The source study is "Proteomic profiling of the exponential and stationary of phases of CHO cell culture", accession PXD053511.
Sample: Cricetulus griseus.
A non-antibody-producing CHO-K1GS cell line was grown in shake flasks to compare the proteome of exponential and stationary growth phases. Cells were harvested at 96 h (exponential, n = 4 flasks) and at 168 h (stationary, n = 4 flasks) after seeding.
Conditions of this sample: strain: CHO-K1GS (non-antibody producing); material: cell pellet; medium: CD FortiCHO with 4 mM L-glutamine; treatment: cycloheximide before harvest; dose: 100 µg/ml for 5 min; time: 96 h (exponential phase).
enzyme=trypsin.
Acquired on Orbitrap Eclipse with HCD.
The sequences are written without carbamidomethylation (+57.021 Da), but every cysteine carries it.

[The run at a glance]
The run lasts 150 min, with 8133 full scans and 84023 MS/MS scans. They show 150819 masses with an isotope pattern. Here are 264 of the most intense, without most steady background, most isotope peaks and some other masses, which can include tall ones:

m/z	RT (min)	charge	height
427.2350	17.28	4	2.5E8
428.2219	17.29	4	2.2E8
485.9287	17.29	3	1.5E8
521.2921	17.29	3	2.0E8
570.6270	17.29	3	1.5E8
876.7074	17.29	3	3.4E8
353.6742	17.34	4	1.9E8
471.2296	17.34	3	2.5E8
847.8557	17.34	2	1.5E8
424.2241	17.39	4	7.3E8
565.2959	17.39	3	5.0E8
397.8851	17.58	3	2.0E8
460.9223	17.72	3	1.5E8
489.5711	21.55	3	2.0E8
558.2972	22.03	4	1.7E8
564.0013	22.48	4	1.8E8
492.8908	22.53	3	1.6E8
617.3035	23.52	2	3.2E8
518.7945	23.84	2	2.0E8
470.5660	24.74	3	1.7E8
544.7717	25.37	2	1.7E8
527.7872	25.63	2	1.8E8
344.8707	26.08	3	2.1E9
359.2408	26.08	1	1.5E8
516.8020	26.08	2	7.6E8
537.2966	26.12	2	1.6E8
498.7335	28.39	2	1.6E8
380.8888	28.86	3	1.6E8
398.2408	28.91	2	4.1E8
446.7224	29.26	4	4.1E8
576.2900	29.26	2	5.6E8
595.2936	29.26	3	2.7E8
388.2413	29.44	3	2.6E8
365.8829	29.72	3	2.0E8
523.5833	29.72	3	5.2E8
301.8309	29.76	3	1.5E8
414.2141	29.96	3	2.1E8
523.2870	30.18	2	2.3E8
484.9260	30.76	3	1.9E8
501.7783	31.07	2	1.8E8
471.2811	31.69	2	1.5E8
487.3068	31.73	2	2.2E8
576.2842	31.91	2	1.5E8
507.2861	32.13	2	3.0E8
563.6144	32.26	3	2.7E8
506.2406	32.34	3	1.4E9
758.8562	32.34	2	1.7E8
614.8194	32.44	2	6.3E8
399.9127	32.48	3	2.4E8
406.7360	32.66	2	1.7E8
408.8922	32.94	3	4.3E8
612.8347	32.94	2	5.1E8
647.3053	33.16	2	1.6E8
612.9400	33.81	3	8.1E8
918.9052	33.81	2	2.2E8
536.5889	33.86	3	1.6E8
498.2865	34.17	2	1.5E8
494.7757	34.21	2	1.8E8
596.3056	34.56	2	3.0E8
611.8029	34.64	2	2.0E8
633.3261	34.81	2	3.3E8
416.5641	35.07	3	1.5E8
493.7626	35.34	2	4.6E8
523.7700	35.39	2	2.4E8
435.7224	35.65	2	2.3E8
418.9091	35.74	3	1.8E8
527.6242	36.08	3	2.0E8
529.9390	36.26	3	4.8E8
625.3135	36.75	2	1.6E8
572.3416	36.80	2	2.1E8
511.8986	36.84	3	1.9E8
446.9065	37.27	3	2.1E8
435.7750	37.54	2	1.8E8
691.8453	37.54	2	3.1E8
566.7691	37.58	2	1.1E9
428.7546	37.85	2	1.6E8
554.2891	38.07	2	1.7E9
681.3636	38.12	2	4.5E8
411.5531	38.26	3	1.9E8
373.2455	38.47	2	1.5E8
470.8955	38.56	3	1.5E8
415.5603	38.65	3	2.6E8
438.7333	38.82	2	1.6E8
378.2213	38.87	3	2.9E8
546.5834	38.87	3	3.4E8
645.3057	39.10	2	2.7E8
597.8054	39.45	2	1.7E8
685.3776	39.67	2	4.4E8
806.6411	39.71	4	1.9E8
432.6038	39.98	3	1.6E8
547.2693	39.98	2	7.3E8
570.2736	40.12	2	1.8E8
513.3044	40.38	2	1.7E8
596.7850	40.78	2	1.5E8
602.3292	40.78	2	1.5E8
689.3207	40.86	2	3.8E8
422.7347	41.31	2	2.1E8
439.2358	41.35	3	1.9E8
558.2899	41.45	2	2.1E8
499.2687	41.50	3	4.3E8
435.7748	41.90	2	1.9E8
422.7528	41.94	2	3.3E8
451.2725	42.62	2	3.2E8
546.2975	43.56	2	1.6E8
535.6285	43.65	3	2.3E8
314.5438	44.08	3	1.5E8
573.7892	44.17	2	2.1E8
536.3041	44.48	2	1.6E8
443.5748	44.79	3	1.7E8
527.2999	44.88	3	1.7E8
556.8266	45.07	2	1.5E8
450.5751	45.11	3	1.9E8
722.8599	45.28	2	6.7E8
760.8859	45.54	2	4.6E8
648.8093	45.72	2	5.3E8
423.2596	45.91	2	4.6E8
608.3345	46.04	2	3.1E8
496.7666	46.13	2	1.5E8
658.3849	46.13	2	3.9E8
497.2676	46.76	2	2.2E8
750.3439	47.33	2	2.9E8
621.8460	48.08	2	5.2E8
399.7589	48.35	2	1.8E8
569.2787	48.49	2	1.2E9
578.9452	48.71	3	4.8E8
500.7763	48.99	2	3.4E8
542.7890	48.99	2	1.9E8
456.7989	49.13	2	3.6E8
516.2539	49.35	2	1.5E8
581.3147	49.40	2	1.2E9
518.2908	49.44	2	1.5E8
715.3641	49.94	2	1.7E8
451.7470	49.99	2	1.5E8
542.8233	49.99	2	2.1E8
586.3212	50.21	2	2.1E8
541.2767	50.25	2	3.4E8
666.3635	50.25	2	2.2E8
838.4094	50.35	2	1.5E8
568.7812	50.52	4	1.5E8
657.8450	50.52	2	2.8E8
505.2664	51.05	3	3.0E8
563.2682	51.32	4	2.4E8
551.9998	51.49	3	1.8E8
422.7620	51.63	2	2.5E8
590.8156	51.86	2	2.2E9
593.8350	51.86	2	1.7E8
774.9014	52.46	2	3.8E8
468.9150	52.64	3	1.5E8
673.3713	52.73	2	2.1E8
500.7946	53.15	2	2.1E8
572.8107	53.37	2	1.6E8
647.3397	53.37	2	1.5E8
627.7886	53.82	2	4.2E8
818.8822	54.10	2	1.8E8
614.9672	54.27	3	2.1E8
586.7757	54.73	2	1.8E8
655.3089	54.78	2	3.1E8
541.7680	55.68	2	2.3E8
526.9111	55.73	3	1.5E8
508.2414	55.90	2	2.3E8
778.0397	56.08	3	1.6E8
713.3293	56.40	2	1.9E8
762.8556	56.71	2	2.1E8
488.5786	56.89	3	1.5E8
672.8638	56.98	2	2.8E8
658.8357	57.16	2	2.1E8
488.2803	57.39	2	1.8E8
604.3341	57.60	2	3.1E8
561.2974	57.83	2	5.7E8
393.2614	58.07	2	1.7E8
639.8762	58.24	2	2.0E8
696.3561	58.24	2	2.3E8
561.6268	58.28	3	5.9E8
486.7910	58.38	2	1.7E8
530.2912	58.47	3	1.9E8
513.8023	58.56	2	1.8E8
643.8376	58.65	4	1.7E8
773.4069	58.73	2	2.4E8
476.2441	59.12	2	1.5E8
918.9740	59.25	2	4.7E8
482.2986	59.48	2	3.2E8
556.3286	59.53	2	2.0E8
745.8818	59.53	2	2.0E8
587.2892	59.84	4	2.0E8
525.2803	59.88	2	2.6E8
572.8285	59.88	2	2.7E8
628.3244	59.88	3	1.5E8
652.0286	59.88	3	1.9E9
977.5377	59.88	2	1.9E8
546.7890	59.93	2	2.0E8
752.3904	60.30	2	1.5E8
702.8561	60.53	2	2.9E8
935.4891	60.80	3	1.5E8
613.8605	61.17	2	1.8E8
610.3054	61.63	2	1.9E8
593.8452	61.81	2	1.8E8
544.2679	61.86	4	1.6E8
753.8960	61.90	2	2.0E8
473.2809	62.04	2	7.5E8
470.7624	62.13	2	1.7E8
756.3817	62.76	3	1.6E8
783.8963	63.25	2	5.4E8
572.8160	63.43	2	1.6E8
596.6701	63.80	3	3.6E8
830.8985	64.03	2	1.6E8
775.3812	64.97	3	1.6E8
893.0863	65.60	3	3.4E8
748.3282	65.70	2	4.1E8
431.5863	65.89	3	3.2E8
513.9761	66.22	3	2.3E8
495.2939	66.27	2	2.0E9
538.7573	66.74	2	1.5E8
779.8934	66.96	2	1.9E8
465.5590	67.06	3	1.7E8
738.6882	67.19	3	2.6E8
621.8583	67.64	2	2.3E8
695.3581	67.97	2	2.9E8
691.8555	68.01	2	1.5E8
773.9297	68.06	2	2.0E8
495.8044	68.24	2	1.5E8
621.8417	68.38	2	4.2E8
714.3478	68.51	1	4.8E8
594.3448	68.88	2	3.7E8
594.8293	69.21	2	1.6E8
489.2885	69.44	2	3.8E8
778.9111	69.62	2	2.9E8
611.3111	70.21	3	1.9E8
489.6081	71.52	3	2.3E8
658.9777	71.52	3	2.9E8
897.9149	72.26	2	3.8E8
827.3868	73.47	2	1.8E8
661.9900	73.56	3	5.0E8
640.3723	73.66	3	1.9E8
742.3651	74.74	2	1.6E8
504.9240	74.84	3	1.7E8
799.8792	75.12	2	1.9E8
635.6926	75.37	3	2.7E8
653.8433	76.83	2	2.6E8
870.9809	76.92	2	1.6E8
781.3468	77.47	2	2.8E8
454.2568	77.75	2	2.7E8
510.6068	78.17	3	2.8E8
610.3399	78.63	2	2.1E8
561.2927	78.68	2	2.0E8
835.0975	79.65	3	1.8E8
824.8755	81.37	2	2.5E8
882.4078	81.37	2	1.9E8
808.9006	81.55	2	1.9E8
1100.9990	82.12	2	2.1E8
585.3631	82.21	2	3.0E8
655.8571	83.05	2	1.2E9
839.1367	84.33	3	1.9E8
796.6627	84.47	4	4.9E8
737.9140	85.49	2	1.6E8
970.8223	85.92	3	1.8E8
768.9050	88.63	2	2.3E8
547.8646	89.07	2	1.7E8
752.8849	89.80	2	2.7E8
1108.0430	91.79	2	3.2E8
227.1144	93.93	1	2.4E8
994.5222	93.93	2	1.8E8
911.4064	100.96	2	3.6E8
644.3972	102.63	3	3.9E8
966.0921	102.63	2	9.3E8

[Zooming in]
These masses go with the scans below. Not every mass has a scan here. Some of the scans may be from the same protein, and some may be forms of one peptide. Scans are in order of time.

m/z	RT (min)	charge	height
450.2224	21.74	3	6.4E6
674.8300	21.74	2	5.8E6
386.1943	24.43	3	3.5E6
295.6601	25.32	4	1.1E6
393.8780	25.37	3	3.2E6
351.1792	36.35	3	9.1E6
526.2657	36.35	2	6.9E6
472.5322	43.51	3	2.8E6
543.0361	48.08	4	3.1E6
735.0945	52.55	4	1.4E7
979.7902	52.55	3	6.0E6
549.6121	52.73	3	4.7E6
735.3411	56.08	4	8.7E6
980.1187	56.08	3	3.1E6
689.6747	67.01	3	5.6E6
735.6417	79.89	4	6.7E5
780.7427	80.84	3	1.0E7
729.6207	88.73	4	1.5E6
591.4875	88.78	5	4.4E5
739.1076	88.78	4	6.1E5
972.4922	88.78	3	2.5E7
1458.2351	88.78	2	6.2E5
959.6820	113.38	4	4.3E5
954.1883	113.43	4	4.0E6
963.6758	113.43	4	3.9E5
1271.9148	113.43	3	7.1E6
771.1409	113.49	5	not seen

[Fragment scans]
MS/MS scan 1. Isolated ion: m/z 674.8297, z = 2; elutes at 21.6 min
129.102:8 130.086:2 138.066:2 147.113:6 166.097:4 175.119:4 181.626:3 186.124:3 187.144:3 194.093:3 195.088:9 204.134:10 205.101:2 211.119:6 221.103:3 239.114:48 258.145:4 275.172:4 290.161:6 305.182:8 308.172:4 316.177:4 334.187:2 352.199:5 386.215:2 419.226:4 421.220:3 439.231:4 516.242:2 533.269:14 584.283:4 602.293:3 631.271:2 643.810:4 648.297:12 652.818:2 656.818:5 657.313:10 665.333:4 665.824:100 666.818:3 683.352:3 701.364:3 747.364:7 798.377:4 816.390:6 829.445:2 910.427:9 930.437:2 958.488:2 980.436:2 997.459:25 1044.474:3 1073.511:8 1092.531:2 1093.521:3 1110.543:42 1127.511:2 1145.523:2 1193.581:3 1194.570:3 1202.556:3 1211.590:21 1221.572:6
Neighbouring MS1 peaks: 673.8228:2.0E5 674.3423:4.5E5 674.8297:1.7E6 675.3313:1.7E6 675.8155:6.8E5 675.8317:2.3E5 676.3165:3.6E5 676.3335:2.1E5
Leading candidate: HTLSYVDNNTGK - 99%
Protein: Succinate dehydrogenase [ubiquinone] flavoprotein subunit, mitochondrial (Sdha, A0A3L7I877)
Identified fragments: 665.82 (p-H2O++), 239.11 (b2), 1110.54 (y10), 997.46 (y9), 1211.59 (y11), 533.27 (y5), 648.30 (y6), 204.13 (y2), 910.43 (y8), 129.10 (y1-H2O), 305.18 (y3), 747.36 (y7), 211.12 (a2), 816.39 (b7), 147.11 (y1), 352.20 (b3), 798.38 (b7-H2O), 439.23 (b4), 584.28 (b5-H2O), 419.23 (y4), 1044.47 (b9), 683.35 (b6-H2O), 221.10 (b2-H2O), 421.22 (b4-H2O), 1093.52 (y10-NH3), 602.29 (b5), 701.36 (b6), 186.12 (y2-H2O), 1194.57 (y11-NH3), 1193.58 (y11-H2O), 130.09 (y1-NH3), 1092.53 (y10-H2O), 516.24 (y5-NH3), 930.44 (b8), 1145.52 (b10), 980.44 (y9-NH3), 631.27 (y6-NH3), 334.19 (b3-H2O), 1127.51 (b10-H2O)

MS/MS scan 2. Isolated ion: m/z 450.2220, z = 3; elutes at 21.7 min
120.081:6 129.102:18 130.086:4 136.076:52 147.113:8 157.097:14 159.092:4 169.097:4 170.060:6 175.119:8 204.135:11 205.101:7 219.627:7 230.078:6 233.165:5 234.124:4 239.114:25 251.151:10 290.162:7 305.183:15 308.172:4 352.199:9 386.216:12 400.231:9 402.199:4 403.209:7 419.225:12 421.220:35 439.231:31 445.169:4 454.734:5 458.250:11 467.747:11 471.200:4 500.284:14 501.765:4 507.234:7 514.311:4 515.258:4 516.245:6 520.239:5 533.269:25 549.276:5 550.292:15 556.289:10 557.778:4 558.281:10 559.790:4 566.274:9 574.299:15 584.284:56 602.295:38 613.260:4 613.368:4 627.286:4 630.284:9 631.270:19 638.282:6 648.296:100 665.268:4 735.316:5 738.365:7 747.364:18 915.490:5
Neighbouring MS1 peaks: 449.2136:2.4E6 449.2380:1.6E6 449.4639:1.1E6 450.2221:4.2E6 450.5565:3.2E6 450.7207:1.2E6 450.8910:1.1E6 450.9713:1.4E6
Same neutral mass as scan 1, in a different charge state and at about the same time. Shared peaks include scan 1's b5, y1, y2, y3, y4, y5, y6 and y7.
Leading candidate: HTLSYVDNNTGK - 99%
Protein: Succinate dehydrogenase [ubiquinone] flavoprotein subunit, mitochondrial (Sdha, A0A3L7I877)
Identified fragments: 648.30 (y6), 584.28 (b5-H2O), 136.08 (imm. Y), 602.30 (b5), 421.22 (b4-H2O), 439.23 (b4), 533.27 (y5), 239.11 (b2), 631.27 (y6-NH3), 747.36 (y7), 129.10 (y1-H2O), 305.18 (y3), 574.30 (a5), 419.23 (y4), 204.14 (y2), 630.28 (y6-H2O), 352.20 (b3), 147.11 (y1), 516.25 (y5-NH3), 230.08 (int(DN)), 445.17 (int(DNNT)), 130.09 (y1-NH3), 515.26 (y5-H2O), 402.20 (y4-NH3)

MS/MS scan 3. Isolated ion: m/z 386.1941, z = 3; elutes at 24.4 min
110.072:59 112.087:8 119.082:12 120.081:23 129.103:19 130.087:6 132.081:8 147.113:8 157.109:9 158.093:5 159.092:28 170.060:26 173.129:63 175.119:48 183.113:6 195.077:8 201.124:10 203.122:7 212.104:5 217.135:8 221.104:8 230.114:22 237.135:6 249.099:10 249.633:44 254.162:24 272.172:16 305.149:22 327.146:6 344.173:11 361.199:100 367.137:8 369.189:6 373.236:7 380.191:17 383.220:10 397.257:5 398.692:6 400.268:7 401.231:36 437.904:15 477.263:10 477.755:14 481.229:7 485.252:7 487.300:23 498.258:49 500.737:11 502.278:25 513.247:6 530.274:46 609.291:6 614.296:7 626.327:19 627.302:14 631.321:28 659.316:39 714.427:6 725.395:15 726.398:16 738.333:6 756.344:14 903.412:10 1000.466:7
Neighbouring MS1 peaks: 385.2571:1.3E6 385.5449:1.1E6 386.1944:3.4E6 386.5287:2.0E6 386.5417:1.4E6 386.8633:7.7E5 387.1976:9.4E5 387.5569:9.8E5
Leading candidate: RPFEEHWR - 99%
Protein: Succinate dehydrogenase [ubiquinone] flavoprotein subunit, mitochondrial (Sdha, A0A3L7I877)
Identified fragments: 361.20 (y2), 110.07 (imm. H), 498.26 (y3), 175.12 (y1), 530.27 (b4), 249.63 (y3++), 659.32 (b5), 401.23 (b3), 631.32 (a5), 159.09 (imm. W), 502.28 (a4), 254.16 (b2), 120.08 (imm. F), 305.15 (y4-H2O++), 380.19 (p-H2O+++), 627.30 (y4), 756.34 (y5), 344.17 (y2-NH3), 500.74 (y7++), 903.41 (y6), 383.22 (b3-H2O), 157.11 (y1-H2O), 112.09 (imm. R-NH3), 373.24 (a3), 481.23 (y3-NH3), 1000.47 (y7), 513.25 (b4-NH3), 609.29 (y4-H2O), 738.33 (y5-H2O), 398.69 (b6++), 237.14 (b2-NH3), 158.09 (y1-NH3)

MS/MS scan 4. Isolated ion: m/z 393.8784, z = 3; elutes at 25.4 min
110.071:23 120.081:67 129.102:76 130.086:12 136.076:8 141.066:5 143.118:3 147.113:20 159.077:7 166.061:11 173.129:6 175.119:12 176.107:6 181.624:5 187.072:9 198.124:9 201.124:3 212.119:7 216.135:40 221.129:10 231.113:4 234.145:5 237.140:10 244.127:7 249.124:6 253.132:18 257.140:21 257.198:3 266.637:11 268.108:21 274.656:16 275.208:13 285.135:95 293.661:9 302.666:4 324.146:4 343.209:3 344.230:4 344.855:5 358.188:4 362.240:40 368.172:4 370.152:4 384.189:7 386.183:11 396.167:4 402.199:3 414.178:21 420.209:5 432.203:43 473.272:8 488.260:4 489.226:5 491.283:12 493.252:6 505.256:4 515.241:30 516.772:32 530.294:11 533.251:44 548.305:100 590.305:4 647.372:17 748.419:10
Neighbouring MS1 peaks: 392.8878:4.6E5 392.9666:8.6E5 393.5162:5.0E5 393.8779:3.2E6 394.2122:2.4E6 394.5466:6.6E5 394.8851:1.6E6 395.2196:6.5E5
Leading candidate: FHFTVGESKK - 99%
Protein: Succinate dehydrogenase [ubiquinone] flavoprotein subunit, mitochondrial (Sdha, A0A3L7I877)
Identified fragments: 548.31 (y5), 285.14 (b2), 129.10 (y1-H2O), 120.08 (imm. F), 533.25 (b4), 432.20 (b3), 216.14 (int(SK)), 362.24 (y3), 515.24 (b4-H2O), 110.07 (imm. H), 257.14 (a2), 147.11 (y1), 647.37 (y6), 274.66 (y5++), 275.21 (y2), 491.28 (y4), 130.09 (y1-NH3), 530.29 (y5-H2O), 386.18 (int(HFT)), 221.13 (int(FT-CO)), 748.42 (y7), 237.14 (y4-H2O++), 198.12 (int(SK-H2O)), 187.07 (int(GE)), 473.27 (y4-H2O), 159.08 (int(GE-CO)), 249.12 (int(FT)), 173.13 (int(TV-CO)), 181.62 (y3++), 344.86 (y9+++), 231.11 (int(FT-H2O)), 344.23 (y3-H2O), 368.17 (int(HFT-H2O)), 505.26 (a4), 402.20 (int(GESK)), 201.12 (int(TV)), 257.20 (y2-H2O)

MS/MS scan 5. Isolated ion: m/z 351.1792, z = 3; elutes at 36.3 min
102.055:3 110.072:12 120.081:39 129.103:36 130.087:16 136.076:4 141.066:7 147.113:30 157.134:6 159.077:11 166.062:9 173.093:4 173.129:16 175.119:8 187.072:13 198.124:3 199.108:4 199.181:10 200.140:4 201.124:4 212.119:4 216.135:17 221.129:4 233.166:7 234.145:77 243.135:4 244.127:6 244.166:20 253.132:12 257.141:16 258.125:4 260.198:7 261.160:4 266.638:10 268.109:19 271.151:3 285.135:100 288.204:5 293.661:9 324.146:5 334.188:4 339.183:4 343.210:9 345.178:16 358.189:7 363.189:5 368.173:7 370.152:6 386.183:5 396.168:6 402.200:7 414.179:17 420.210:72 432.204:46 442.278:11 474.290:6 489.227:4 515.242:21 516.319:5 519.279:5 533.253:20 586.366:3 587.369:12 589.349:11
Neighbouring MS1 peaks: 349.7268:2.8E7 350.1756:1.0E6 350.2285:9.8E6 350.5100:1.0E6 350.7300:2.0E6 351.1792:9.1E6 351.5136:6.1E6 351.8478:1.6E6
Against scan 4, the neutral mass is about 128.10 Da lighter. Shared peaks include that scan's b2, b3, b4 and y1. Moved by the same mass: scan 4's y3 to 234.15 (y2 here), y4 to 363.19 (y3 here), y5 to 420.21 (y4 here), y6 to 519.28 (y5 here).
Leading candidate: FHFTVGESK - 99%
Protein: Succinate dehydrogenase [ubiquinone] flavoprotein subunit, mitochondrial (Sdha, A0A3L7I877)
Identified fragments: 285.14 (b2), 234.15 (y2), 420.21 (y4), 432.20 (b3), 120.08 (imm. F), 129.10 (y1-H2O), 147.11 (y1), 515.24 (b4-H2O), 533.25 (b4), 216.14 (y2-H2O), 130.09 (y1-NH3), 257.14 (a2), 345.18 (b6++), 173.13 (int(TV-CO)), 187.07 (int(GE)), 110.07 (imm. H), 159.08 (int(GE-CO)), 402.20 (y4-H2O), 368.17 (int(HFT-H2O)), 519.28 (y5), 386.18 (int(HFT)), 363.19 (y3), 173.09 (y3-H2O++), 201.12 (int(TV)), 258.13 (b4-H2O++), 102.06 (imm. E)

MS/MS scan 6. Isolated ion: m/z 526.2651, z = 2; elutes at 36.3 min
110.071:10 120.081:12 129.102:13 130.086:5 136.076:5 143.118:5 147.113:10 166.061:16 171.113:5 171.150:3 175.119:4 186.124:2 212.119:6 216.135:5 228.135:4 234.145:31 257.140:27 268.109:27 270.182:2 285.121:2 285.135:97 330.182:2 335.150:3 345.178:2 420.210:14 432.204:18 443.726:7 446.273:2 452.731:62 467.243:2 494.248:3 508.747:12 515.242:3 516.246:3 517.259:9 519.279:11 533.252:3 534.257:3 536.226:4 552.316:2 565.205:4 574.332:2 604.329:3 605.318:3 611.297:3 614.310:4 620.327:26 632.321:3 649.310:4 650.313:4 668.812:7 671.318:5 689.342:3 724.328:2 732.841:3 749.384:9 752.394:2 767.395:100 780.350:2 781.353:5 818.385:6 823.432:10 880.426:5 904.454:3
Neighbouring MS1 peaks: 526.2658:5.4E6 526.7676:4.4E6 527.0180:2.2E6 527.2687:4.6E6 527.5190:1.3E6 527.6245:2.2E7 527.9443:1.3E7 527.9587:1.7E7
Same neutral mass as scan 5, in a different charge state and at about the same time. Recurring here: that scan's b2, b3, b4, b6++, y1, y2, y4 and y5.
Leading candidate: FHFTVGESK - 99%
Protein: Succinate dehydrogenase [ubiquinone] flavoprotein subunit, mitochondrial (Sdha, A0A3L7I877)
Identified fragments: 767.40 (y7), 285.14 (b2), 452.73 (y8++), 234.15 (y2), 257.14 (a2), 620.33 (y6), 432.20 (b3), 420.21 (y4), 129.10 (y1-H2O), 120.08 (imm. F), 519.28 (y5), 110.07 (imm. H), 147.11 (y1), 517.26 (p-H2O++), 749.38 (y7-H2O), 443.73 (y8-H2O++), 818.39 (b7), 130.09 (y1-NH3), 216.14 (y2-H2O), 614.31 (b5-H2O), 604.33 (a5), 904.45 (y8), 533.25 (b4), 632.32 (b5), 689.34 (b6), 515.24 (b4-H2O), 345.18 (b6++)

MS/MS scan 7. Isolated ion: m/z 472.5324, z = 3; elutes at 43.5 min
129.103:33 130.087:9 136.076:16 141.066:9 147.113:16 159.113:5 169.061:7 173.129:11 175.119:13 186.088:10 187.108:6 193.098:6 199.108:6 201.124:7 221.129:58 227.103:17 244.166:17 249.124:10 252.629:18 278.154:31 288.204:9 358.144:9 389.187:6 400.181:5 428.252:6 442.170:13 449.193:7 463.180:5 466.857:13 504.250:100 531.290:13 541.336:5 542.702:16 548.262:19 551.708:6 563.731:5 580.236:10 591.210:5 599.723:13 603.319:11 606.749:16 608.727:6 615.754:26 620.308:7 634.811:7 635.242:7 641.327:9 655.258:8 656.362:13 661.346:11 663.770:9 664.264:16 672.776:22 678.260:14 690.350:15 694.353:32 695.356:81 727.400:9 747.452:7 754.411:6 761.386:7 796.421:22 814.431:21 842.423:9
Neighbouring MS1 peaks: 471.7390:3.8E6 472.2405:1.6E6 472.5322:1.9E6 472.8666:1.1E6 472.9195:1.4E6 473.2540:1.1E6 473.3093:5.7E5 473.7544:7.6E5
Leading candidate: ANAGEESVMNLDK + a calcium ion in place of two protons (+37.947 Da) (site open) - 40%
Protein: Succinate dehydrogenase [ubiquinone] flavoprotein subunit, mitochondrial (Sdha, A0A3L7I877), if the peptide is right
Identified fragments: 129.10 (y1-H2O), 615.75 (y11++), 672.78 (y12++), 147.11 (y1), 664.26 (y12-NH3++), 606.75 (y11-H2O++), 466.86 (p-NH3+++), 580.24 (y10++), 186.09 (b2), 663.77 (y12-H2O++), 130.09 (y1-NH3), 620.31 (y5), 169.06 (b2-NH3)

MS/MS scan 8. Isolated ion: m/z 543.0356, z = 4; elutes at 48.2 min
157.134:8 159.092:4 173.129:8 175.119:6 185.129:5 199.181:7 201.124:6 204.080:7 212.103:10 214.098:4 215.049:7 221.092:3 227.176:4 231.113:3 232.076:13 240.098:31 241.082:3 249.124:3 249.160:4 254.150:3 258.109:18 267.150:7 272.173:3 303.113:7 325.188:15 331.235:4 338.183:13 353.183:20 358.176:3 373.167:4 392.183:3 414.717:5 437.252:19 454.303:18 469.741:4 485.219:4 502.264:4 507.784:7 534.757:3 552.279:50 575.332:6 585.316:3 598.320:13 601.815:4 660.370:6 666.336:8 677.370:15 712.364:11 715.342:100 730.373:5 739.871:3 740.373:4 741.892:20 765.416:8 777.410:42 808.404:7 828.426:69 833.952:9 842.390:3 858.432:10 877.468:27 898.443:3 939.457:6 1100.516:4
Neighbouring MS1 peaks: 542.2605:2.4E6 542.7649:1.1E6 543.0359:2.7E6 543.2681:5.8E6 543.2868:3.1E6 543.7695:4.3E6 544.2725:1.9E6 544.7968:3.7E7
Leading candidate: ACALSIAESCRPGDKVPPIK - 90%
Protein: Succinate dehydrogenase [ubiquinone] flavoprotein subunit, mitochondrial (Sdha, A0A3L7I877)
Identified fragments: 777.41 (y14++), 877.47 (y16++), 741.89 (y13++), 454.30 (y4), 677.37 (y12++), 232.08 (b2), 833.95 (y15++), 204.08 (a2), 303.11 (b3), 485.22 (b5-H2O), 585.32 (y16+++)
Likely interfering peptide: EQIYDVYR/2 at m/z 543.27, with 175.12 (y1), 258.11 (b2), 338.18 (y2), 437.25 (y3), 552.28 (y4), 715.34 (y5), 828.43 (y6)

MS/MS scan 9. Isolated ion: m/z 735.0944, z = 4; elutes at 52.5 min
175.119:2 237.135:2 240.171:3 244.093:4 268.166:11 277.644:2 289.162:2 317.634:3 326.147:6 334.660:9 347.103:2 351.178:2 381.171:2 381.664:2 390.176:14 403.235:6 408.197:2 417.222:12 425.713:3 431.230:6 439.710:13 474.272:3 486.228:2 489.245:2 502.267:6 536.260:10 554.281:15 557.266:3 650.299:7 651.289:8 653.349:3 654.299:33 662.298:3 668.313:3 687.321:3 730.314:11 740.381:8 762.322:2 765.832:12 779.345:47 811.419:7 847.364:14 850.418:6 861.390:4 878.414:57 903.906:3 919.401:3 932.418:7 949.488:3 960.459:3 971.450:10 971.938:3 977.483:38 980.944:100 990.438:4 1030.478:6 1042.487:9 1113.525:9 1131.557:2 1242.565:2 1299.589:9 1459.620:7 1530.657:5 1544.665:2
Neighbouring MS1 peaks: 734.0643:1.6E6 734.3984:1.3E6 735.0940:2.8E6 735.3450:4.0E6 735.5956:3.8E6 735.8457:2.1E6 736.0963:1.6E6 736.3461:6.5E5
Leading candidate: HVNGQDQVVPGLYACGEAACASVHGANR - 99%
Protein: Succinate dehydrogenase [ubiquinone] flavoprotein subunit, mitochondrial (Sdha, A0A3L7I877)
Identified fragments: 980.94 (y19++), 878.41 (b8), 779.35 (b7), 977.48 (b9), 654.30 (y19+++), 554.28 (y5), 847.36 (y16++), 390.18 (b7++), 439.71 (b8++), 765.83 (y15++), 417.22 (y4), 268.17 (int(PGL)), 730.31 (y14++), 971.45 (y9), 536.26 (b5), 1113.53 (y11), 1299.59 (y13), 1042.49 (y10), 651.29 (b6), 740.38 (y7), 1459.62 (y14), 811.42 (y8), 932.42 (y18++), 650.30 (y13++), 502.27 (int(PGLYA)), 326.15 (b6++), 850.42 (a8), 431.23 (int(PGLY)), 1030.48 (y20++), 1530.66 (y15), 244.09 (int(QD)), 861.39 (b8-NH3), 662.30 (int(PGLYAC)), 653.35 (y6), 687.32 (y20+++), 903.91 (y17++), 949.49 (a9), 960.46 (b9-NH3), 317.63 (b6-NH3++), 971.94 (y19-H2O++), 557.27 (y11++), 762.32 (b7-NH3), 351.18 (b3), 381.66 (b7-NH3++), 277.64 (y5++), 1131.56 (b11), 237.14 (b2), 1242.57 (y12), 489.25 (b9++), 408.20 (b4), 381.17 (b7-H2O++), 486.23 (y9++), 347.10 (int(CGE)), 289.16 (y2), 175.12 (y1)

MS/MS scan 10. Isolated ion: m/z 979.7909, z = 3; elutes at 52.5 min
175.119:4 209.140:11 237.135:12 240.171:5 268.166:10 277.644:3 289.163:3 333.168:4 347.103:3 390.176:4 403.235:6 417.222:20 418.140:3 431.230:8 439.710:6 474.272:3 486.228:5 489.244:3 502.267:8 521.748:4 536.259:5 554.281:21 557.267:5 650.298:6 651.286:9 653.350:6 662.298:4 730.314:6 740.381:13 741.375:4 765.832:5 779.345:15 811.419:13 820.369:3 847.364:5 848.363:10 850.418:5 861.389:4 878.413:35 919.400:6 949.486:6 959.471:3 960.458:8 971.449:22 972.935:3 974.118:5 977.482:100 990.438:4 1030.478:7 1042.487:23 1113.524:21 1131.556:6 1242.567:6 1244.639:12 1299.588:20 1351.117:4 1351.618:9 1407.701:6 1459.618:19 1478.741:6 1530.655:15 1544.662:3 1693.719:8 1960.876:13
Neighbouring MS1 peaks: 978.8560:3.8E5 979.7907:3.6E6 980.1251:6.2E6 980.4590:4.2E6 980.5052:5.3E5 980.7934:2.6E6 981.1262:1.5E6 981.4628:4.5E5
Same neutral mass as scan 9, at another charge and at about the same time. The peaks in common include that scan's y13, y13++, y14, y14++, y15, y15++, y16++ and y20++.
Leading candidate: HVNGQDQVVPGLYACGEAACASVHGANR - 99%
Protein: Succinate dehydrogenase [ubiquinone] flavoprotein subunit, mitochondrial (Sdha, A0A3L7I877)
Identified fragments: 977.48 (b9), 878.41 (b8), 1042.49 (y10), 971.45 (y9), 1113.52 (y11), 554.28 (y5), 1299.59 (y13), 417.22 (y4), 1459.62 (y14), 779.35 (b7), 1530.66 (y15), 811.42 (y8), 1960.88 (y19), 740.38 (y7), 237.14 (b2), 1244.64 (b12), 209.14 (a2), 268.17 (int(PGL)), 651.29 (b6), 1351.62 (y26++ isotope), 502.27 (int(PGLYA)), 960.46 (b9-NH3), 1693.72 (y16), 431.23 (int(PGLY)), 1030.48 (y20++), 730.31 (y14++), 1131.56 (b11), 653.35 (y6), 949.49 (a9), 1242.57 (y12), 439.71 (b8++), 650.30 (y13++), 1407.70 (b13), 1478.74 (b14), 486.23 (y9++), 847.36 (y16++), 536.26 (b5), 557.27 (y11++), 974.12 (p-NH3+++), 850.42 (a8), 765.83 (y15++), 175.12 (y1), 521.75 (y10++), 390.18 (b7++), 1351.12 (y26++), 333.17 (b3-H2O), 662.30 (int(PGLYAC)), 861.39 (b8-NH3), 347.10 (int(CGE)), 959.47 (b9-H2O), 289.16 (y2), 277.64 (y5++), 489.24 (b9++), 418.14 (int(ACGE))

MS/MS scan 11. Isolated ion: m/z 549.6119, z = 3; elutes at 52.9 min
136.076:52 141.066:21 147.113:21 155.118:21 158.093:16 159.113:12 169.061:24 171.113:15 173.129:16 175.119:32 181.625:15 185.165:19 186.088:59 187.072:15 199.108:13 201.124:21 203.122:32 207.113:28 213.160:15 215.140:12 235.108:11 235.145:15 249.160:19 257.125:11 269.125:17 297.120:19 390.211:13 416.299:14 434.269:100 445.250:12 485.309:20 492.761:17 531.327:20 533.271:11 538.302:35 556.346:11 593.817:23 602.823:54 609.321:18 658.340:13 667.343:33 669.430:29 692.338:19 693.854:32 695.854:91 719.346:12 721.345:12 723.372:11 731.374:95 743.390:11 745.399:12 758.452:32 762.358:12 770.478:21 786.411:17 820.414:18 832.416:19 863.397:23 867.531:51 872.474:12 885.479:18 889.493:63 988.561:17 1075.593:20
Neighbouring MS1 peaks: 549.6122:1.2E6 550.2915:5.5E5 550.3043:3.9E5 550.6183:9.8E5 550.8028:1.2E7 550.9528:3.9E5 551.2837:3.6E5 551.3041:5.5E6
Leading candidate: ANAGEESVMNLDKLR - 99%
Protein: Succinate dehydrogenase [ubiquinone] flavoprotein subunit, mitochondrial (Sdha, A0A3L7I877)
Identified fragments: 731.37 (y13++), 695.85 (y12++), 889.49 (y7), 186.09 (b2), 602.82 (y10++), 538.30 (y9++), 667.34 (y11++), 175.12 (y1), 758.45 (y6), 169.06 (b2-NH3), 593.82 (y10-H2O++), 1075.59 (y9), 531.33 (y4), 297.12 (b4-NH3), 988.56 (y8), 158.09 (a2), 187.07 (int(GE)), 416.30 (y3), 658.34 (y11-H2O++), 445.25 (y7++), 872.47 (y7-NH3), 257.13 (b3)

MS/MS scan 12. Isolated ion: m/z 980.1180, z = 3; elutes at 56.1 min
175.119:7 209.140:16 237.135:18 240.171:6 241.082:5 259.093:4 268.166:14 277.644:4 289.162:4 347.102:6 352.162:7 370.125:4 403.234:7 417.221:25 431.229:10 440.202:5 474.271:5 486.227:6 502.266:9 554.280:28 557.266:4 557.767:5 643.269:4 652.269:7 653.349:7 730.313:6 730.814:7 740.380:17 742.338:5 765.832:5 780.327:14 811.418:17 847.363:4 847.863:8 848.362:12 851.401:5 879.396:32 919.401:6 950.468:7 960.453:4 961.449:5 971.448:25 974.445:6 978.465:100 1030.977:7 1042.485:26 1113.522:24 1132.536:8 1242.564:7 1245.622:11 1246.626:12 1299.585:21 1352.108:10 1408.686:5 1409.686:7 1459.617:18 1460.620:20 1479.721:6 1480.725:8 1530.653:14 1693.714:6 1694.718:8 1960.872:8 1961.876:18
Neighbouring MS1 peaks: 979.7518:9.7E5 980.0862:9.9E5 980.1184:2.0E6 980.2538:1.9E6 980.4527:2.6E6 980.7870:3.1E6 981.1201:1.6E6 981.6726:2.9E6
Compared with scan 10, this peptide measures about 0.98 Da heavier. The peaks in common include scan 10's y13, y14, y14++, y15, y15++, y16, y16++ and y19. Shifted by that mass, divided by the ion's charge: that scan's b6 to 652.27, b7 to 780.33, b8 to 879.40, b8++ to 440.20, b9 to 978.47.
Leading candidate: HVN[Deamidated]GQDQVVPGLYACGEAACASVHGANR - 99%
Protein: Succinate dehydrogenase [ubiquinone] flavoprotein subunit, mitochondrial (Sdha, A0A3L7I877)
Identified fragments: 978.47 (b9), 879.40 (b8), 554.28 (y5), 1042.49 (y10), 417.22 (y4), 971.45 (y9), 1113.52 (y11), 1299.59 (y13), 1460.62 (y14 isotope), 1961.88 (y19 isotope), 1459.62 (y14), 237.14 (b2), 811.42 (y8), 740.38 (y7), 209.14 (a2), 268.17 (int(PGL)), 1530.65 (y15), 780.33 (b7), 1246.63 (b12 isotope), 1245.62 (b12), 431.23 (int(PGLY)), 502.27 (int(PGLYA)), 1960.87 (y19), 1694.72 (y16 isotope), 1132.54 (b11), 1480.73 (b14 isotope), 652.27 (b6), 950.47 (a9), 352.16 (b3), 730.81 (y14++ isotope), 653.35 (y6), 1242.56 (y12), 1409.69 (b13 isotope), 175.12 (y1), 1479.72 (b14), 1693.71 (y16), 486.23 (y9++), 974.45 (p-NH3+++), 730.31 (y14++), 347.10 (int(CGE)), 1408.69 (b13), 440.20 (b8++), 961.45 (b9-H2O isotope), 765.83 (y15++), 557.77 (b11-H2O++), 851.40 (a8), 960.45 (b9-H2O), 277.64 (y5++), 289.16 (y2), 557.27 (y11++), 847.36 (y16++)

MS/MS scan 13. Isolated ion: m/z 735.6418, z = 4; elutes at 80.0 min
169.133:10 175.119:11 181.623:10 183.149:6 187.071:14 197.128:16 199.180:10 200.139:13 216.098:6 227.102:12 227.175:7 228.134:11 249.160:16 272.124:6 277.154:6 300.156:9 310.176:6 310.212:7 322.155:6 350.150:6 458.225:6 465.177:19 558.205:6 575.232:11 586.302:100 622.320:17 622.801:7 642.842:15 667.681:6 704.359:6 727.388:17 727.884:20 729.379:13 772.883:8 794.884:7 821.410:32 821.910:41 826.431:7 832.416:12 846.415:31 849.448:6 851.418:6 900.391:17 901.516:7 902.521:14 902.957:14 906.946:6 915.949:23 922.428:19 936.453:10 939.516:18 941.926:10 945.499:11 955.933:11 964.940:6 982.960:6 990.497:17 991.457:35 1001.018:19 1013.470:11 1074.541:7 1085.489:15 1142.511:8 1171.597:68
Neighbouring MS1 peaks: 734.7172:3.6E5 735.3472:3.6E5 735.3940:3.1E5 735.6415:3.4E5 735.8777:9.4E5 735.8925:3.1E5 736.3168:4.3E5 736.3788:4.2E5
Leading candidate: GVDVTKEPIPVLPTVHYNMGGIPTNYK - 90%
Protein: Succinate dehydrogenase [ubiquinone] flavoprotein subunit, mitochondrial (Sdha, A0A3L7I877)
Identified fragments: 846.42 (y15++), 1001.02 (y18++), 939.52 (b9), 622.32 (y5), 902.96 (y16++), 729.38 (b7), 832.42 (y8-NH3), 826.43 (b8), 310.18 (y2), 272.12 (b3), 849.45 (y8), 667.68 (y18+++)

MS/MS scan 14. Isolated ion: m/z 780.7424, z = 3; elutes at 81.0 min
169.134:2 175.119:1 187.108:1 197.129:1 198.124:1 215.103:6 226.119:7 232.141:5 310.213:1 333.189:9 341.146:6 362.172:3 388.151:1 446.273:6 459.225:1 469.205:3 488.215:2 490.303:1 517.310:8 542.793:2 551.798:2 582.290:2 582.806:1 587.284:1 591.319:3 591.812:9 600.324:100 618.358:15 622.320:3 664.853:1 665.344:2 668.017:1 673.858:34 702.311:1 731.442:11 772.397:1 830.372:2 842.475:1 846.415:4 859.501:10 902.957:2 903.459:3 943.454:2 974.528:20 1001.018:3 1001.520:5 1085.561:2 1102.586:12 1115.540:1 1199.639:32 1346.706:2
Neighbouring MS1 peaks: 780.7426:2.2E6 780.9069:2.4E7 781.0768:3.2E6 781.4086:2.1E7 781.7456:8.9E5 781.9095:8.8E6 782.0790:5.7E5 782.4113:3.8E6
Compared with scan 13, this peptide measures about 599.33 Da lighter. The peaks in common include scan 13's y5, y15++, y16++ and y18++.
Leading candidate: EPIPVLPTVHYNMGGIPTNYK - 60%
Protein: Succinate dehydrogenase [ubiquinone] flavoprotein subunit, mitochondrial (Sdha, A0A3L7I877), if the peptide is right
Identified fragments: 1001.52 (y18++ isotope), 846.42 (y15++), 1001.02 (y18++), 903.46 (y16++ isotope), 622.32 (y5), 902.96 (y16++)
Likely interfering peptide: VDFPQDQLTALTGR/2 at m/z 780.91, with 175.12 (y1), 215.10 (b2), 232.14 (y2), 333.19 (y3), 362.17 (b3), 446.27 (y4), 459.23 (b4), 517.31 (y5), 587.28 (b5), 618.36 (y6), 702.31 (b6), 731.44 (y7), 830.37 (b7), 859.50 (y8), 943.45 (b8), 974.53 (y9), 1102.59 (y10), 1115.54 (b10), 1199.64 (y11), 1346.71 (y12)

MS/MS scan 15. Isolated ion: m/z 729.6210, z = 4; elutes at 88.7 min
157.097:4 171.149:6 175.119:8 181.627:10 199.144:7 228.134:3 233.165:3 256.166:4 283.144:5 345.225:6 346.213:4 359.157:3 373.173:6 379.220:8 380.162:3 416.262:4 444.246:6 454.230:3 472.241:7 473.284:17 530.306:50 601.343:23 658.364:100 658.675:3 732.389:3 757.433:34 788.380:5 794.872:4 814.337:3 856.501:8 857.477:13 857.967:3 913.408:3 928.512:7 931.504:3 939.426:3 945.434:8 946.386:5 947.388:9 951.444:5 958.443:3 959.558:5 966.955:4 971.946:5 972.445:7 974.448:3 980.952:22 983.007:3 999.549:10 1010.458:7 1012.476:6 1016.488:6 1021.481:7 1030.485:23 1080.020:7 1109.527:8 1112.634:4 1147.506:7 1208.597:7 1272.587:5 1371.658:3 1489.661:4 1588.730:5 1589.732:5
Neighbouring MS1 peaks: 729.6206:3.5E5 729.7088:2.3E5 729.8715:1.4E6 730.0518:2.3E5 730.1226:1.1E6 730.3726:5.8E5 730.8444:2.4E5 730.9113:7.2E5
Leading candidate: VSDGISTQYPVVDHEFDAVVVGAGGAGLR - 99%
Protein: Succinate dehydrogenase [ubiquinone] flavoprotein subunit, mitochondrial (Sdha, A0A3L7I877)
Identified fragments: 658.36 (y8), 530.31 (y6), 757.43 (y9), 601.34 (y7), 1030.49 (b19++), 980.95 (b18++), 473.28 (y5), 175.12 (y1), 379.22 (y9++), 945.43 (b17++), 856.50 (y10), 972.45 (b18-NH3++), 1021.48 (b19-H2O++), 199.14 (int(VV)), 472.24 (b5), 1080.02 (b20++), 373.17 (int(SDGI)), 345.23 (y3), 444.25 (a5), 171.15 (int(VV-CO)), 951.44 (b9), 788.38 (b8), 971.95 (b18-H2O++), 157.10 (int(VG)), 416.26 (y4), 256.17 (int(VVG)), 228.13 (int(VGA)), 983.01 (y20++), 359.16 (b4), 454.23 (b5-H2O)

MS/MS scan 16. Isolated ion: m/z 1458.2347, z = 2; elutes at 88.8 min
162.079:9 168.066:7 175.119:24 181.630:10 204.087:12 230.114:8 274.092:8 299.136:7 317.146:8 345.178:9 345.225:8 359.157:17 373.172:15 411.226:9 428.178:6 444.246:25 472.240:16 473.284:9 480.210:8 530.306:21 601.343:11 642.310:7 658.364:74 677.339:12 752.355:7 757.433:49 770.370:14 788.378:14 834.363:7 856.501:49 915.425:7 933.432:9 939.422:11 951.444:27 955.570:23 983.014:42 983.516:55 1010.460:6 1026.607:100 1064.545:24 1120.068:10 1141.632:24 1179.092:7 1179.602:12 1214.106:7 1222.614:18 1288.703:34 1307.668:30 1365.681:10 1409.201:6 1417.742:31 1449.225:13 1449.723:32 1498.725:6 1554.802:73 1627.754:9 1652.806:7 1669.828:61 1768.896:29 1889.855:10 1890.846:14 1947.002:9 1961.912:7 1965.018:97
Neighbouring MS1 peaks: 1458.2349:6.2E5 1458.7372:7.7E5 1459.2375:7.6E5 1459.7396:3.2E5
The same neutral mass as scan 15, in a different charge state and at about the same time. Recurring here: that scan's y3, y5, y6, y7, y8, y9, y10 and y20++.
Leading candidate: VSDGISTQYPVVDHEFDAVVVGAGGAGLR - 99%
Protein: Succinate dehydrogenase [ubiquinone] flavoprotein subunit, mitochondrial (Sdha, A0A3L7I877)
Identified fragments: 1026.61 (y12), 1965.02 (y20), 658.36 (y8), 1554.80 (y16), 1669.83 (y17), 983.52 (y20++ isotope), 757.43 (y9), 856.50 (y10), 983.01 (y20++), 1288.70 (y14), 1449.72 (p-NH3++), 1417.74 (y15), 1307.67 (y26++), 1768.90 (y18), 951.44 (b9), 444.25 (a5), 1064.55 (y21++), 175.12 (y1), 1141.63 (y13), 955.57 (y11), 530.31 (y6), 1222.61 (y24++), 359.16 (b4), 472.24 (b5), 373.17 (int(SDGI)), 788.38 (b8), 1890.85 (b17 isotope), 770.37 (b8-H2O), 1449.23 (p-H2O++), 1179.60 (y23++ isotope), 601.34 (y7), 1120.07 (y22-NH3++), 1889.86 (b17), 1627.75 (b15), 411.23 (int(PVVD)), 933.43 (b9-H2O), 1947.00 (y20-H2O), 473.28 (y5), 317.15 (int(STQ)), 345.23 (y3), 230.11 (int(TQ)), 480.21 (int(STQY)), 299.14 (int(STQ-H2O)), 642.31 (b7-H2O), 1214.11 (y24-NH3++), 1179.09 (y23++), 1652.81 (y17-NH3), 1498.73 (b14)

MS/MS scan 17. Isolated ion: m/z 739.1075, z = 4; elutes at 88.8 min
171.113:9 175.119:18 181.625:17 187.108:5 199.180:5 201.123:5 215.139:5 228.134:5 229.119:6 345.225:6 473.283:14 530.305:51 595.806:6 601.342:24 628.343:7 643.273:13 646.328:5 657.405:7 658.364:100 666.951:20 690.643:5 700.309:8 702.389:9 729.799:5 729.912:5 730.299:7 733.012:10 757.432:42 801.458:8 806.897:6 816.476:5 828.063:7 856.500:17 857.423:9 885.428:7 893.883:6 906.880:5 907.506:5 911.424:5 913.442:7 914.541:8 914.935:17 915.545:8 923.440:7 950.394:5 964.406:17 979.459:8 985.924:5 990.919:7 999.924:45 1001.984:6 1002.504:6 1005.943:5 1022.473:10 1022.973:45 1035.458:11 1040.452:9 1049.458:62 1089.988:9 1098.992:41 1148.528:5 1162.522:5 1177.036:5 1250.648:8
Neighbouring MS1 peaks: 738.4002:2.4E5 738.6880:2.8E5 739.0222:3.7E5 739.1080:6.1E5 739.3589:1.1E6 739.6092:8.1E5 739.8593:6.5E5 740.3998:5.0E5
Compared with scan 15, this peptide measures about 37.95 Da heavier. Recurring here: scan 15's y1, y3, y5, y6, y7, y8, y9 and y10. Shifted by that mass, divided by the ion's charge: that scan's b17++ to 964.41, b18++ to 999.92, b19++ to 1049.46, b20++ to 1098.99, y20++ to 1001.98.
Leading candidate: VSDGISTQYPVVDHEFDAVVVGAGGAGLR plus a calcium ion in place of two protons (+37.947 Da), site not determined - 90%
Protein: Succinate dehydrogenase [ubiquinone] flavoprotein subunit, mitochondrial (Sdha, A0A3L7I877)
Identified fragments: 658.36 (y8), 1049.46 (b19++), 530.31 (y6), 999.92 (b18++), 757.43 (y9), 1098.99 (b20++), 601.34 (y7), 175.12 (y1), 964.41 (b17++), 856.50 (y10), 473.28 (y5), 171.11 (int(GI)), 1089.99 (b20-H2O++), 1040.45 (b19-H2O++), 828.06 (y24+++), 990.92 (b18-H2O++), 1001.98 (y20++), 345.23 (y3), 1177.04 (b22++), 201.12 (int(IS)), 187.11 (b2), 228.13 (int(VGA)), 1148.53 (b21++)

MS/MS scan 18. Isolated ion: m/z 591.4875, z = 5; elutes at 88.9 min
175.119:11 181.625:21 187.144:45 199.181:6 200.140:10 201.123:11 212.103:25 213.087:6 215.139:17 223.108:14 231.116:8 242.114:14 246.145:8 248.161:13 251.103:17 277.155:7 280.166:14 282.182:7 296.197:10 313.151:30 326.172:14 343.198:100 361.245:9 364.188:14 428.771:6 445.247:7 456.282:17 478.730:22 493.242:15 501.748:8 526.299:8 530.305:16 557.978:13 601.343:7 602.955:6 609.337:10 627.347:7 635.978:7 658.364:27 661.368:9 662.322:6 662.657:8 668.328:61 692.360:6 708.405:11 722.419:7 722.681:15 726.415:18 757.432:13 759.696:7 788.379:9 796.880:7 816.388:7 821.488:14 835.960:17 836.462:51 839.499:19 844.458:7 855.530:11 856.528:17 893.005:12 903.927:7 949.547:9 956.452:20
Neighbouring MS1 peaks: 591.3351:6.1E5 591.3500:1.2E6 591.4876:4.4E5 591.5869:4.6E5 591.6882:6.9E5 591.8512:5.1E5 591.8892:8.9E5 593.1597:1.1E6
Leading candidate: VSDGISTQYPVVDHEFDAVVVGAGGAGLR, carrying a calcium ion in place of two protons (+37.947 Da) at an undetermined site - 40%
Protein: Succinate dehydrogenase [ubiquinone] flavoprotein subunit, mitochondrial (Sdha, A0A3L7I877), if the peptide is right
Identified fragments: 668.33 (y20+++), 658.36 (y8), 530.31 (y6), 722.68 (y21+++), 757.43 (y9), 175.12 (y1), 788.38 (b8), 903.93 (y18++), 601.34 (y7), 796.88 (y16++), 635.98 (y19+++), 602.96 (y18+++)

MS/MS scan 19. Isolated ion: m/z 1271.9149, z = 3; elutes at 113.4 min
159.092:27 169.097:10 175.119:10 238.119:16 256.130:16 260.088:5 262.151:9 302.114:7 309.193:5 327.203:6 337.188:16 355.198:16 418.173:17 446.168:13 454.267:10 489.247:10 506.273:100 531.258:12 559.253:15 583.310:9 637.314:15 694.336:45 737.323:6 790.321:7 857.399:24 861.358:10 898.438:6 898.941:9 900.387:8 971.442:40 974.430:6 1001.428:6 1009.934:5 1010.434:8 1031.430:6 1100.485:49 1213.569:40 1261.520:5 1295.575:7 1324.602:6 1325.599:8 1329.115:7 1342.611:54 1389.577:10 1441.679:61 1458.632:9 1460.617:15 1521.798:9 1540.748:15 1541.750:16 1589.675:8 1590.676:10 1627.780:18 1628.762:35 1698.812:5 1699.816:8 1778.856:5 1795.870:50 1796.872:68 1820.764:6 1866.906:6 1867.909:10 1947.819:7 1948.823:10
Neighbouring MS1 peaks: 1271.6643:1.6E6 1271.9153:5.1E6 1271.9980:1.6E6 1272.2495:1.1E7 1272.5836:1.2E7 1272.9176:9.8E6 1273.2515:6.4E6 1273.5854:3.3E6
Leading candidate: GSDWLGDQDAIHYMTEQAPASVVELENYGMPFSR - 99%
Protein: Succinate dehydrogenase [ubiquinone] flavoprotein subunit, mitochondrial (Sdha, A0A3L7I877)
Identified fragments: 506.27 (y4), 1796.87 (y16 isotope), 1441.68 (y12), 1342.61 (y11), 1795.87 (y16), 1100.49 (y9), 694.34 (y6), 1213.57 (y10), 971.44 (y8), 159.09 (imm. W), 857.40 (y7), 1627.78 (y14), 418.17 (a4), 355.20 (int(PASV)), 1541.75 (y13 isotope), 256.13 (int(PAS)), 238.12 (int(PAS-H2O)), 637.31 (y5), 1540.75 (y13), 559.25 (b5), 446.17 (b4), 531.26 (a5), 169.10 (int(AP)), 454.27 (int(PASVV)), 175.12 (y1), 1867.91 (y17 isotope), 1948.82 (b17 isotope), 489.25 (y4-NH3), 1590.68 (b14 isotope), 898.94 (y16++ isotope), 262.15 (y2), 583.31 (int(PASVVE)), 1458.63 (b13), 1010.43 (b18++ isotope), 1699.82 (y15 isotope), 1325.60 (y11-H2O isotope), 1589.68 (b14), 1295.58 (b12), 302.11 (int(DW)), 1947.82 (b17), 1866.91 (y17), 1001.43 (b18-NH3++), 898.44 (y16++), 1324.60 (y11-H2O), 1698.81 (y15), 260.09 (b3), 1009.93 (b18++), 1778.86 (y16-NH3)

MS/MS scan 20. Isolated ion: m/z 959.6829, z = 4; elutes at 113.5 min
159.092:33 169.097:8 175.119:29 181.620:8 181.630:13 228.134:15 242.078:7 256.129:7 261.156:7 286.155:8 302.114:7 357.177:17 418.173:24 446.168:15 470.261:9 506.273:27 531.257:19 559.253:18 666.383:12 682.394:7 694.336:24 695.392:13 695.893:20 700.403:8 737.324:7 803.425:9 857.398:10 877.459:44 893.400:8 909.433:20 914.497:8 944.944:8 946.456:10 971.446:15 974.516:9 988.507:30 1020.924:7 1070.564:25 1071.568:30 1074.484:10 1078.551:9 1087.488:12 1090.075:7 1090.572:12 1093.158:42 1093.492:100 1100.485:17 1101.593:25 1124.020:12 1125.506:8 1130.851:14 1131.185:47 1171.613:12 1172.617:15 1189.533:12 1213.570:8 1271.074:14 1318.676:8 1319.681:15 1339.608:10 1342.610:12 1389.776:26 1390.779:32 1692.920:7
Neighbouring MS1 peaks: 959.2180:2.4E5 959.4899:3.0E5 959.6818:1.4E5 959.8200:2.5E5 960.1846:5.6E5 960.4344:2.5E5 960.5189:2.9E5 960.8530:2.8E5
Leading candidate: GSDWLGDQDAIHYMTEQAPASVVELENYGMPFSR with a sodium ion in place of a proton (+21.982 Da); the site is not settled - 40%
Protein: Succinate dehydrogenase [ubiquinone] flavoprotein subunit, mitochondrial (Sdha, A0A3L7I877), if the peptide is right
Identified fragments: 1093.49 (y29+++ isotope), 1131.19 (y30+++ isotope), 1093.16 (y29+++), 159.09 (imm. W), 175.12 (y1), 506.27 (y4), 418.17 (a4), 694.34 (y6), 531.26 (a5), 559.25 (b5), 1100.49 (y9), 357.18 (int(LEN)), 446.17 (b4), 971.45 (y8), 1130.85 (y30+++), 1271.07 (y22++), 1189.53 (y21++), 1342.61 (y11), 1124.02 (y20++), 857.40 (y7), 1339.61 (y23++), 893.40 (y23+++), 1213.57 (y10), 1020.92 (b18++), 242.08 (b3-H2O), 256.13 (int(PAS))

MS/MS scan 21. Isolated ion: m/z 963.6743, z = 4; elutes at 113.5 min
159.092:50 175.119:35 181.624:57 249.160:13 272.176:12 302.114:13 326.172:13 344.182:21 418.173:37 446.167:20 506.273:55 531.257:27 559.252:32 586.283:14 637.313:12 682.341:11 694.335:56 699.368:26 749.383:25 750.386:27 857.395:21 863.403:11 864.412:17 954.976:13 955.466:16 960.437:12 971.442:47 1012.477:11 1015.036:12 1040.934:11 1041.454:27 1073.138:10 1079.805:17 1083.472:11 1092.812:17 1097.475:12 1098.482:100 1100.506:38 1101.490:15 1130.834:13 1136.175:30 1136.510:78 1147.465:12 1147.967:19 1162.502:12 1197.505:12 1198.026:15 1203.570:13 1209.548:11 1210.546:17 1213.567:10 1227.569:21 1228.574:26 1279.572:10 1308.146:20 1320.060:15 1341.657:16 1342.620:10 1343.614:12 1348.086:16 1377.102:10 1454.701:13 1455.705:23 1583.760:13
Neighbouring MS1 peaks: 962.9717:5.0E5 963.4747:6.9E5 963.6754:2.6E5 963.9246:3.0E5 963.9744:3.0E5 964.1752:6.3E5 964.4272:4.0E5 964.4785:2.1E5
Leading candidate: GSDWLGDQDAIHYMTEQAPASVVELENYGMPFSR with a calcium ion in place of two protons (+37.947 Da); the site is not settled - 40%
Protein: Succinate dehydrogenase [ubiquinone] flavoprotein subunit, mitochondrial (Sdha, A0A3L7I877), if the peptide is right
Identified fragments: 1098.48 (y29+++), 1136.51 (y30+++ isotope), 694.34 (y6), 506.27 (y4), 159.09 (imm. W), 971.44 (y8), 418.17 (a4), 175.12 (y1), 559.25 (b5), 1136.18 (y30+++), 531.26 (a5), 857.40 (y7), 446.17 (b4), 1147.97 (b21-H2O++ isotope), 1320.06 (b24++), 1343.61 (y11 isotope), 1147.47 (b21-H2O++), 637.31 (y5), 1213.57 (y10), 1342.62 (y11)

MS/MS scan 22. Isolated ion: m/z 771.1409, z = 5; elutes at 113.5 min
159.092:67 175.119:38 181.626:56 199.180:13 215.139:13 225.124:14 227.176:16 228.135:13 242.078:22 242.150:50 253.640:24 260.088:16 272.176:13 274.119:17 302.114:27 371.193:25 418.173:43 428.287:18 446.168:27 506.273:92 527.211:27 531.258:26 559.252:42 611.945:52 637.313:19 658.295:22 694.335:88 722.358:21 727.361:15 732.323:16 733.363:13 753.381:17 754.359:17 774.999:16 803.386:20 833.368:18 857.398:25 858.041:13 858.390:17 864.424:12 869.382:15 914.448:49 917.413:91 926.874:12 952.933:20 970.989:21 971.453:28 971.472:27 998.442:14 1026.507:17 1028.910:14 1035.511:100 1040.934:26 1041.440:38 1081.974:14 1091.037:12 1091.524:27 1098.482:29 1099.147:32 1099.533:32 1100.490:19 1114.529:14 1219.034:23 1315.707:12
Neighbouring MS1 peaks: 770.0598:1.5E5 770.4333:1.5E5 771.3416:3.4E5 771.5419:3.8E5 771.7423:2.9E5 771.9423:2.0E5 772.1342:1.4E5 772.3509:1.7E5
Leading candidate: GSDWLGDQDAIHYMTEQAPASVVELENYGMPFSR, carrying a calcium ion in place of two protons (+37.947 Da) at an undetermined site - 40%
Protein: Succinate dehydrogenase [ubiquinone] flavoprotein subunit, mitochondrial (Sdha, A0A3L7I877), if the peptide is right
Identified fragments: 506.27 (y4), 917.41 (y16++), 694.34 (y6), 159.09 (imm. W), 418.17 (a4), 559.25 (b5), 175.12 (y1), 1098.48 (y29+++), 446.17 (b4), 531.26 (a5), 857.40 (y7), 253.64 (y4++), 242.08 (b3-H2O), 952.93 (y17++), 637.31 (y5), 1100.49 (y9), 833.37 (y14++), 260.09 (b3), 998.44 (y26+++)

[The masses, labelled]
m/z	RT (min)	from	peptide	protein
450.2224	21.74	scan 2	HTLSYVDNNTGK	Sdha
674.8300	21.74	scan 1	HTLSYVDNNTGK	Sdha
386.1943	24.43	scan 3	RPFEEHWR	Sdha
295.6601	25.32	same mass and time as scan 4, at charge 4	FHFTVGESKK	Sdha
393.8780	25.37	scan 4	FHFTVGESKK	Sdha
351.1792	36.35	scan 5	FHFTVGESK	Sdha
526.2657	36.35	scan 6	FHFTVGESK	Sdha
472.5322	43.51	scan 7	ANAGEESVMNLDK + a calcium ion in place of two protons (+37.947 Da) (site open) (only a guess)	Sdha, if the peptide is right
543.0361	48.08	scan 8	ACALSIAESCRPGDKVPPIK	Sdha
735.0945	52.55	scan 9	HVNGQDQVVPGLYACGEAACASVHGANR	Sdha
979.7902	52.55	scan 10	HVNGQDQVVPGLYACGEAACASVHGANR	Sdha
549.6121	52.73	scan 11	ANAGEESVMNLDKLR	Sdha
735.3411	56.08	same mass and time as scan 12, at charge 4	HVN[Deamidated]GQDQVVPGLYACGEAACASVHGANR	Sdha
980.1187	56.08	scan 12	HVN[Deamidated]GQDQVVPGLYACGEAACASVHGANR	Sdha
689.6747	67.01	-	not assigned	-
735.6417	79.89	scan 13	GVDVTKEPIPVLPTVHYNMGGIPTNYK	Sdha
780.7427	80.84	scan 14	EPIPVLPTVHYNMGGIPTNYK (uncertain)	Sdha, if the peptide is right
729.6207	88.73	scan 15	VSDGISTQYPVVDHEFDAVVVGAGGAGLR	Sdha
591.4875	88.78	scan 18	VSDGISTQYPVVDHEFDAVVVGAGGAGLR + a calcium ion in place of two protons (+37.947 Da) (site open) (only a guess)	Sdha, if the peptide is right
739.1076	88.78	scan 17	VSDGISTQYPVVDHEFDAVVVGAGGAGLR and a calcium ion in place of two protons (+37.947 Da), position not fixed by the fragments	Sdha
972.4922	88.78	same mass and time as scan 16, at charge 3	VSDGISTQYPVVDHEFDAVVVGAGGAGLR	Sdha
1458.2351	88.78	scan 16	VSDGISTQYPVVDHEFDAVVVGAGGAGLR	Sdha
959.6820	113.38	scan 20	GSDWLGDQDAIHYMTEQAPASVVELENYGMPFSR plus a sodium ion in place of a proton (+21.982 Da), site not determined (only a guess)	Sdha, if the peptide is right
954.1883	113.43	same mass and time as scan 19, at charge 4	GSDWLGDQDAIHYMTEQAPASVVELENYGMPFSR	Sdha
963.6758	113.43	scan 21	GSDWLGDQDAIHYMTEQAPASVVELENYGMPFSR, carrying a calcium ion in place of two protons (+37.947 Da) at an undetermined site (only a guess)	Sdha, if the peptide is right
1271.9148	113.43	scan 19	GSDWLGDQDAIHYMTEQAPASVVELENYGMPFSR	Sdha
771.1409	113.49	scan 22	GSDWLGDQDAIHYMTEQAPASVVELENYGMPFSR + a calcium ion in place of two protons (+37.947 Da) (site open) (only a guess)	Sdha, if the peptide is right

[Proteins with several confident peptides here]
- Scans 1, 2, 3, 4, 5, 6, 8, 9, 10, 11, 12, 13, 15, 16, 17 and 19: 10 peptides of Succinate dehydrogenase [ubiquinone] flavoprotein subunit, mitochondrial (Sdha, A0A3L7I877). These scans cover residues 33-42, 47-75, 129-162, 392-418, 424-451, 466-500, 616-623 and 625-636 of its 664 residues. Scans 7, 14, 18, 20, 21 and 22 may belong here too.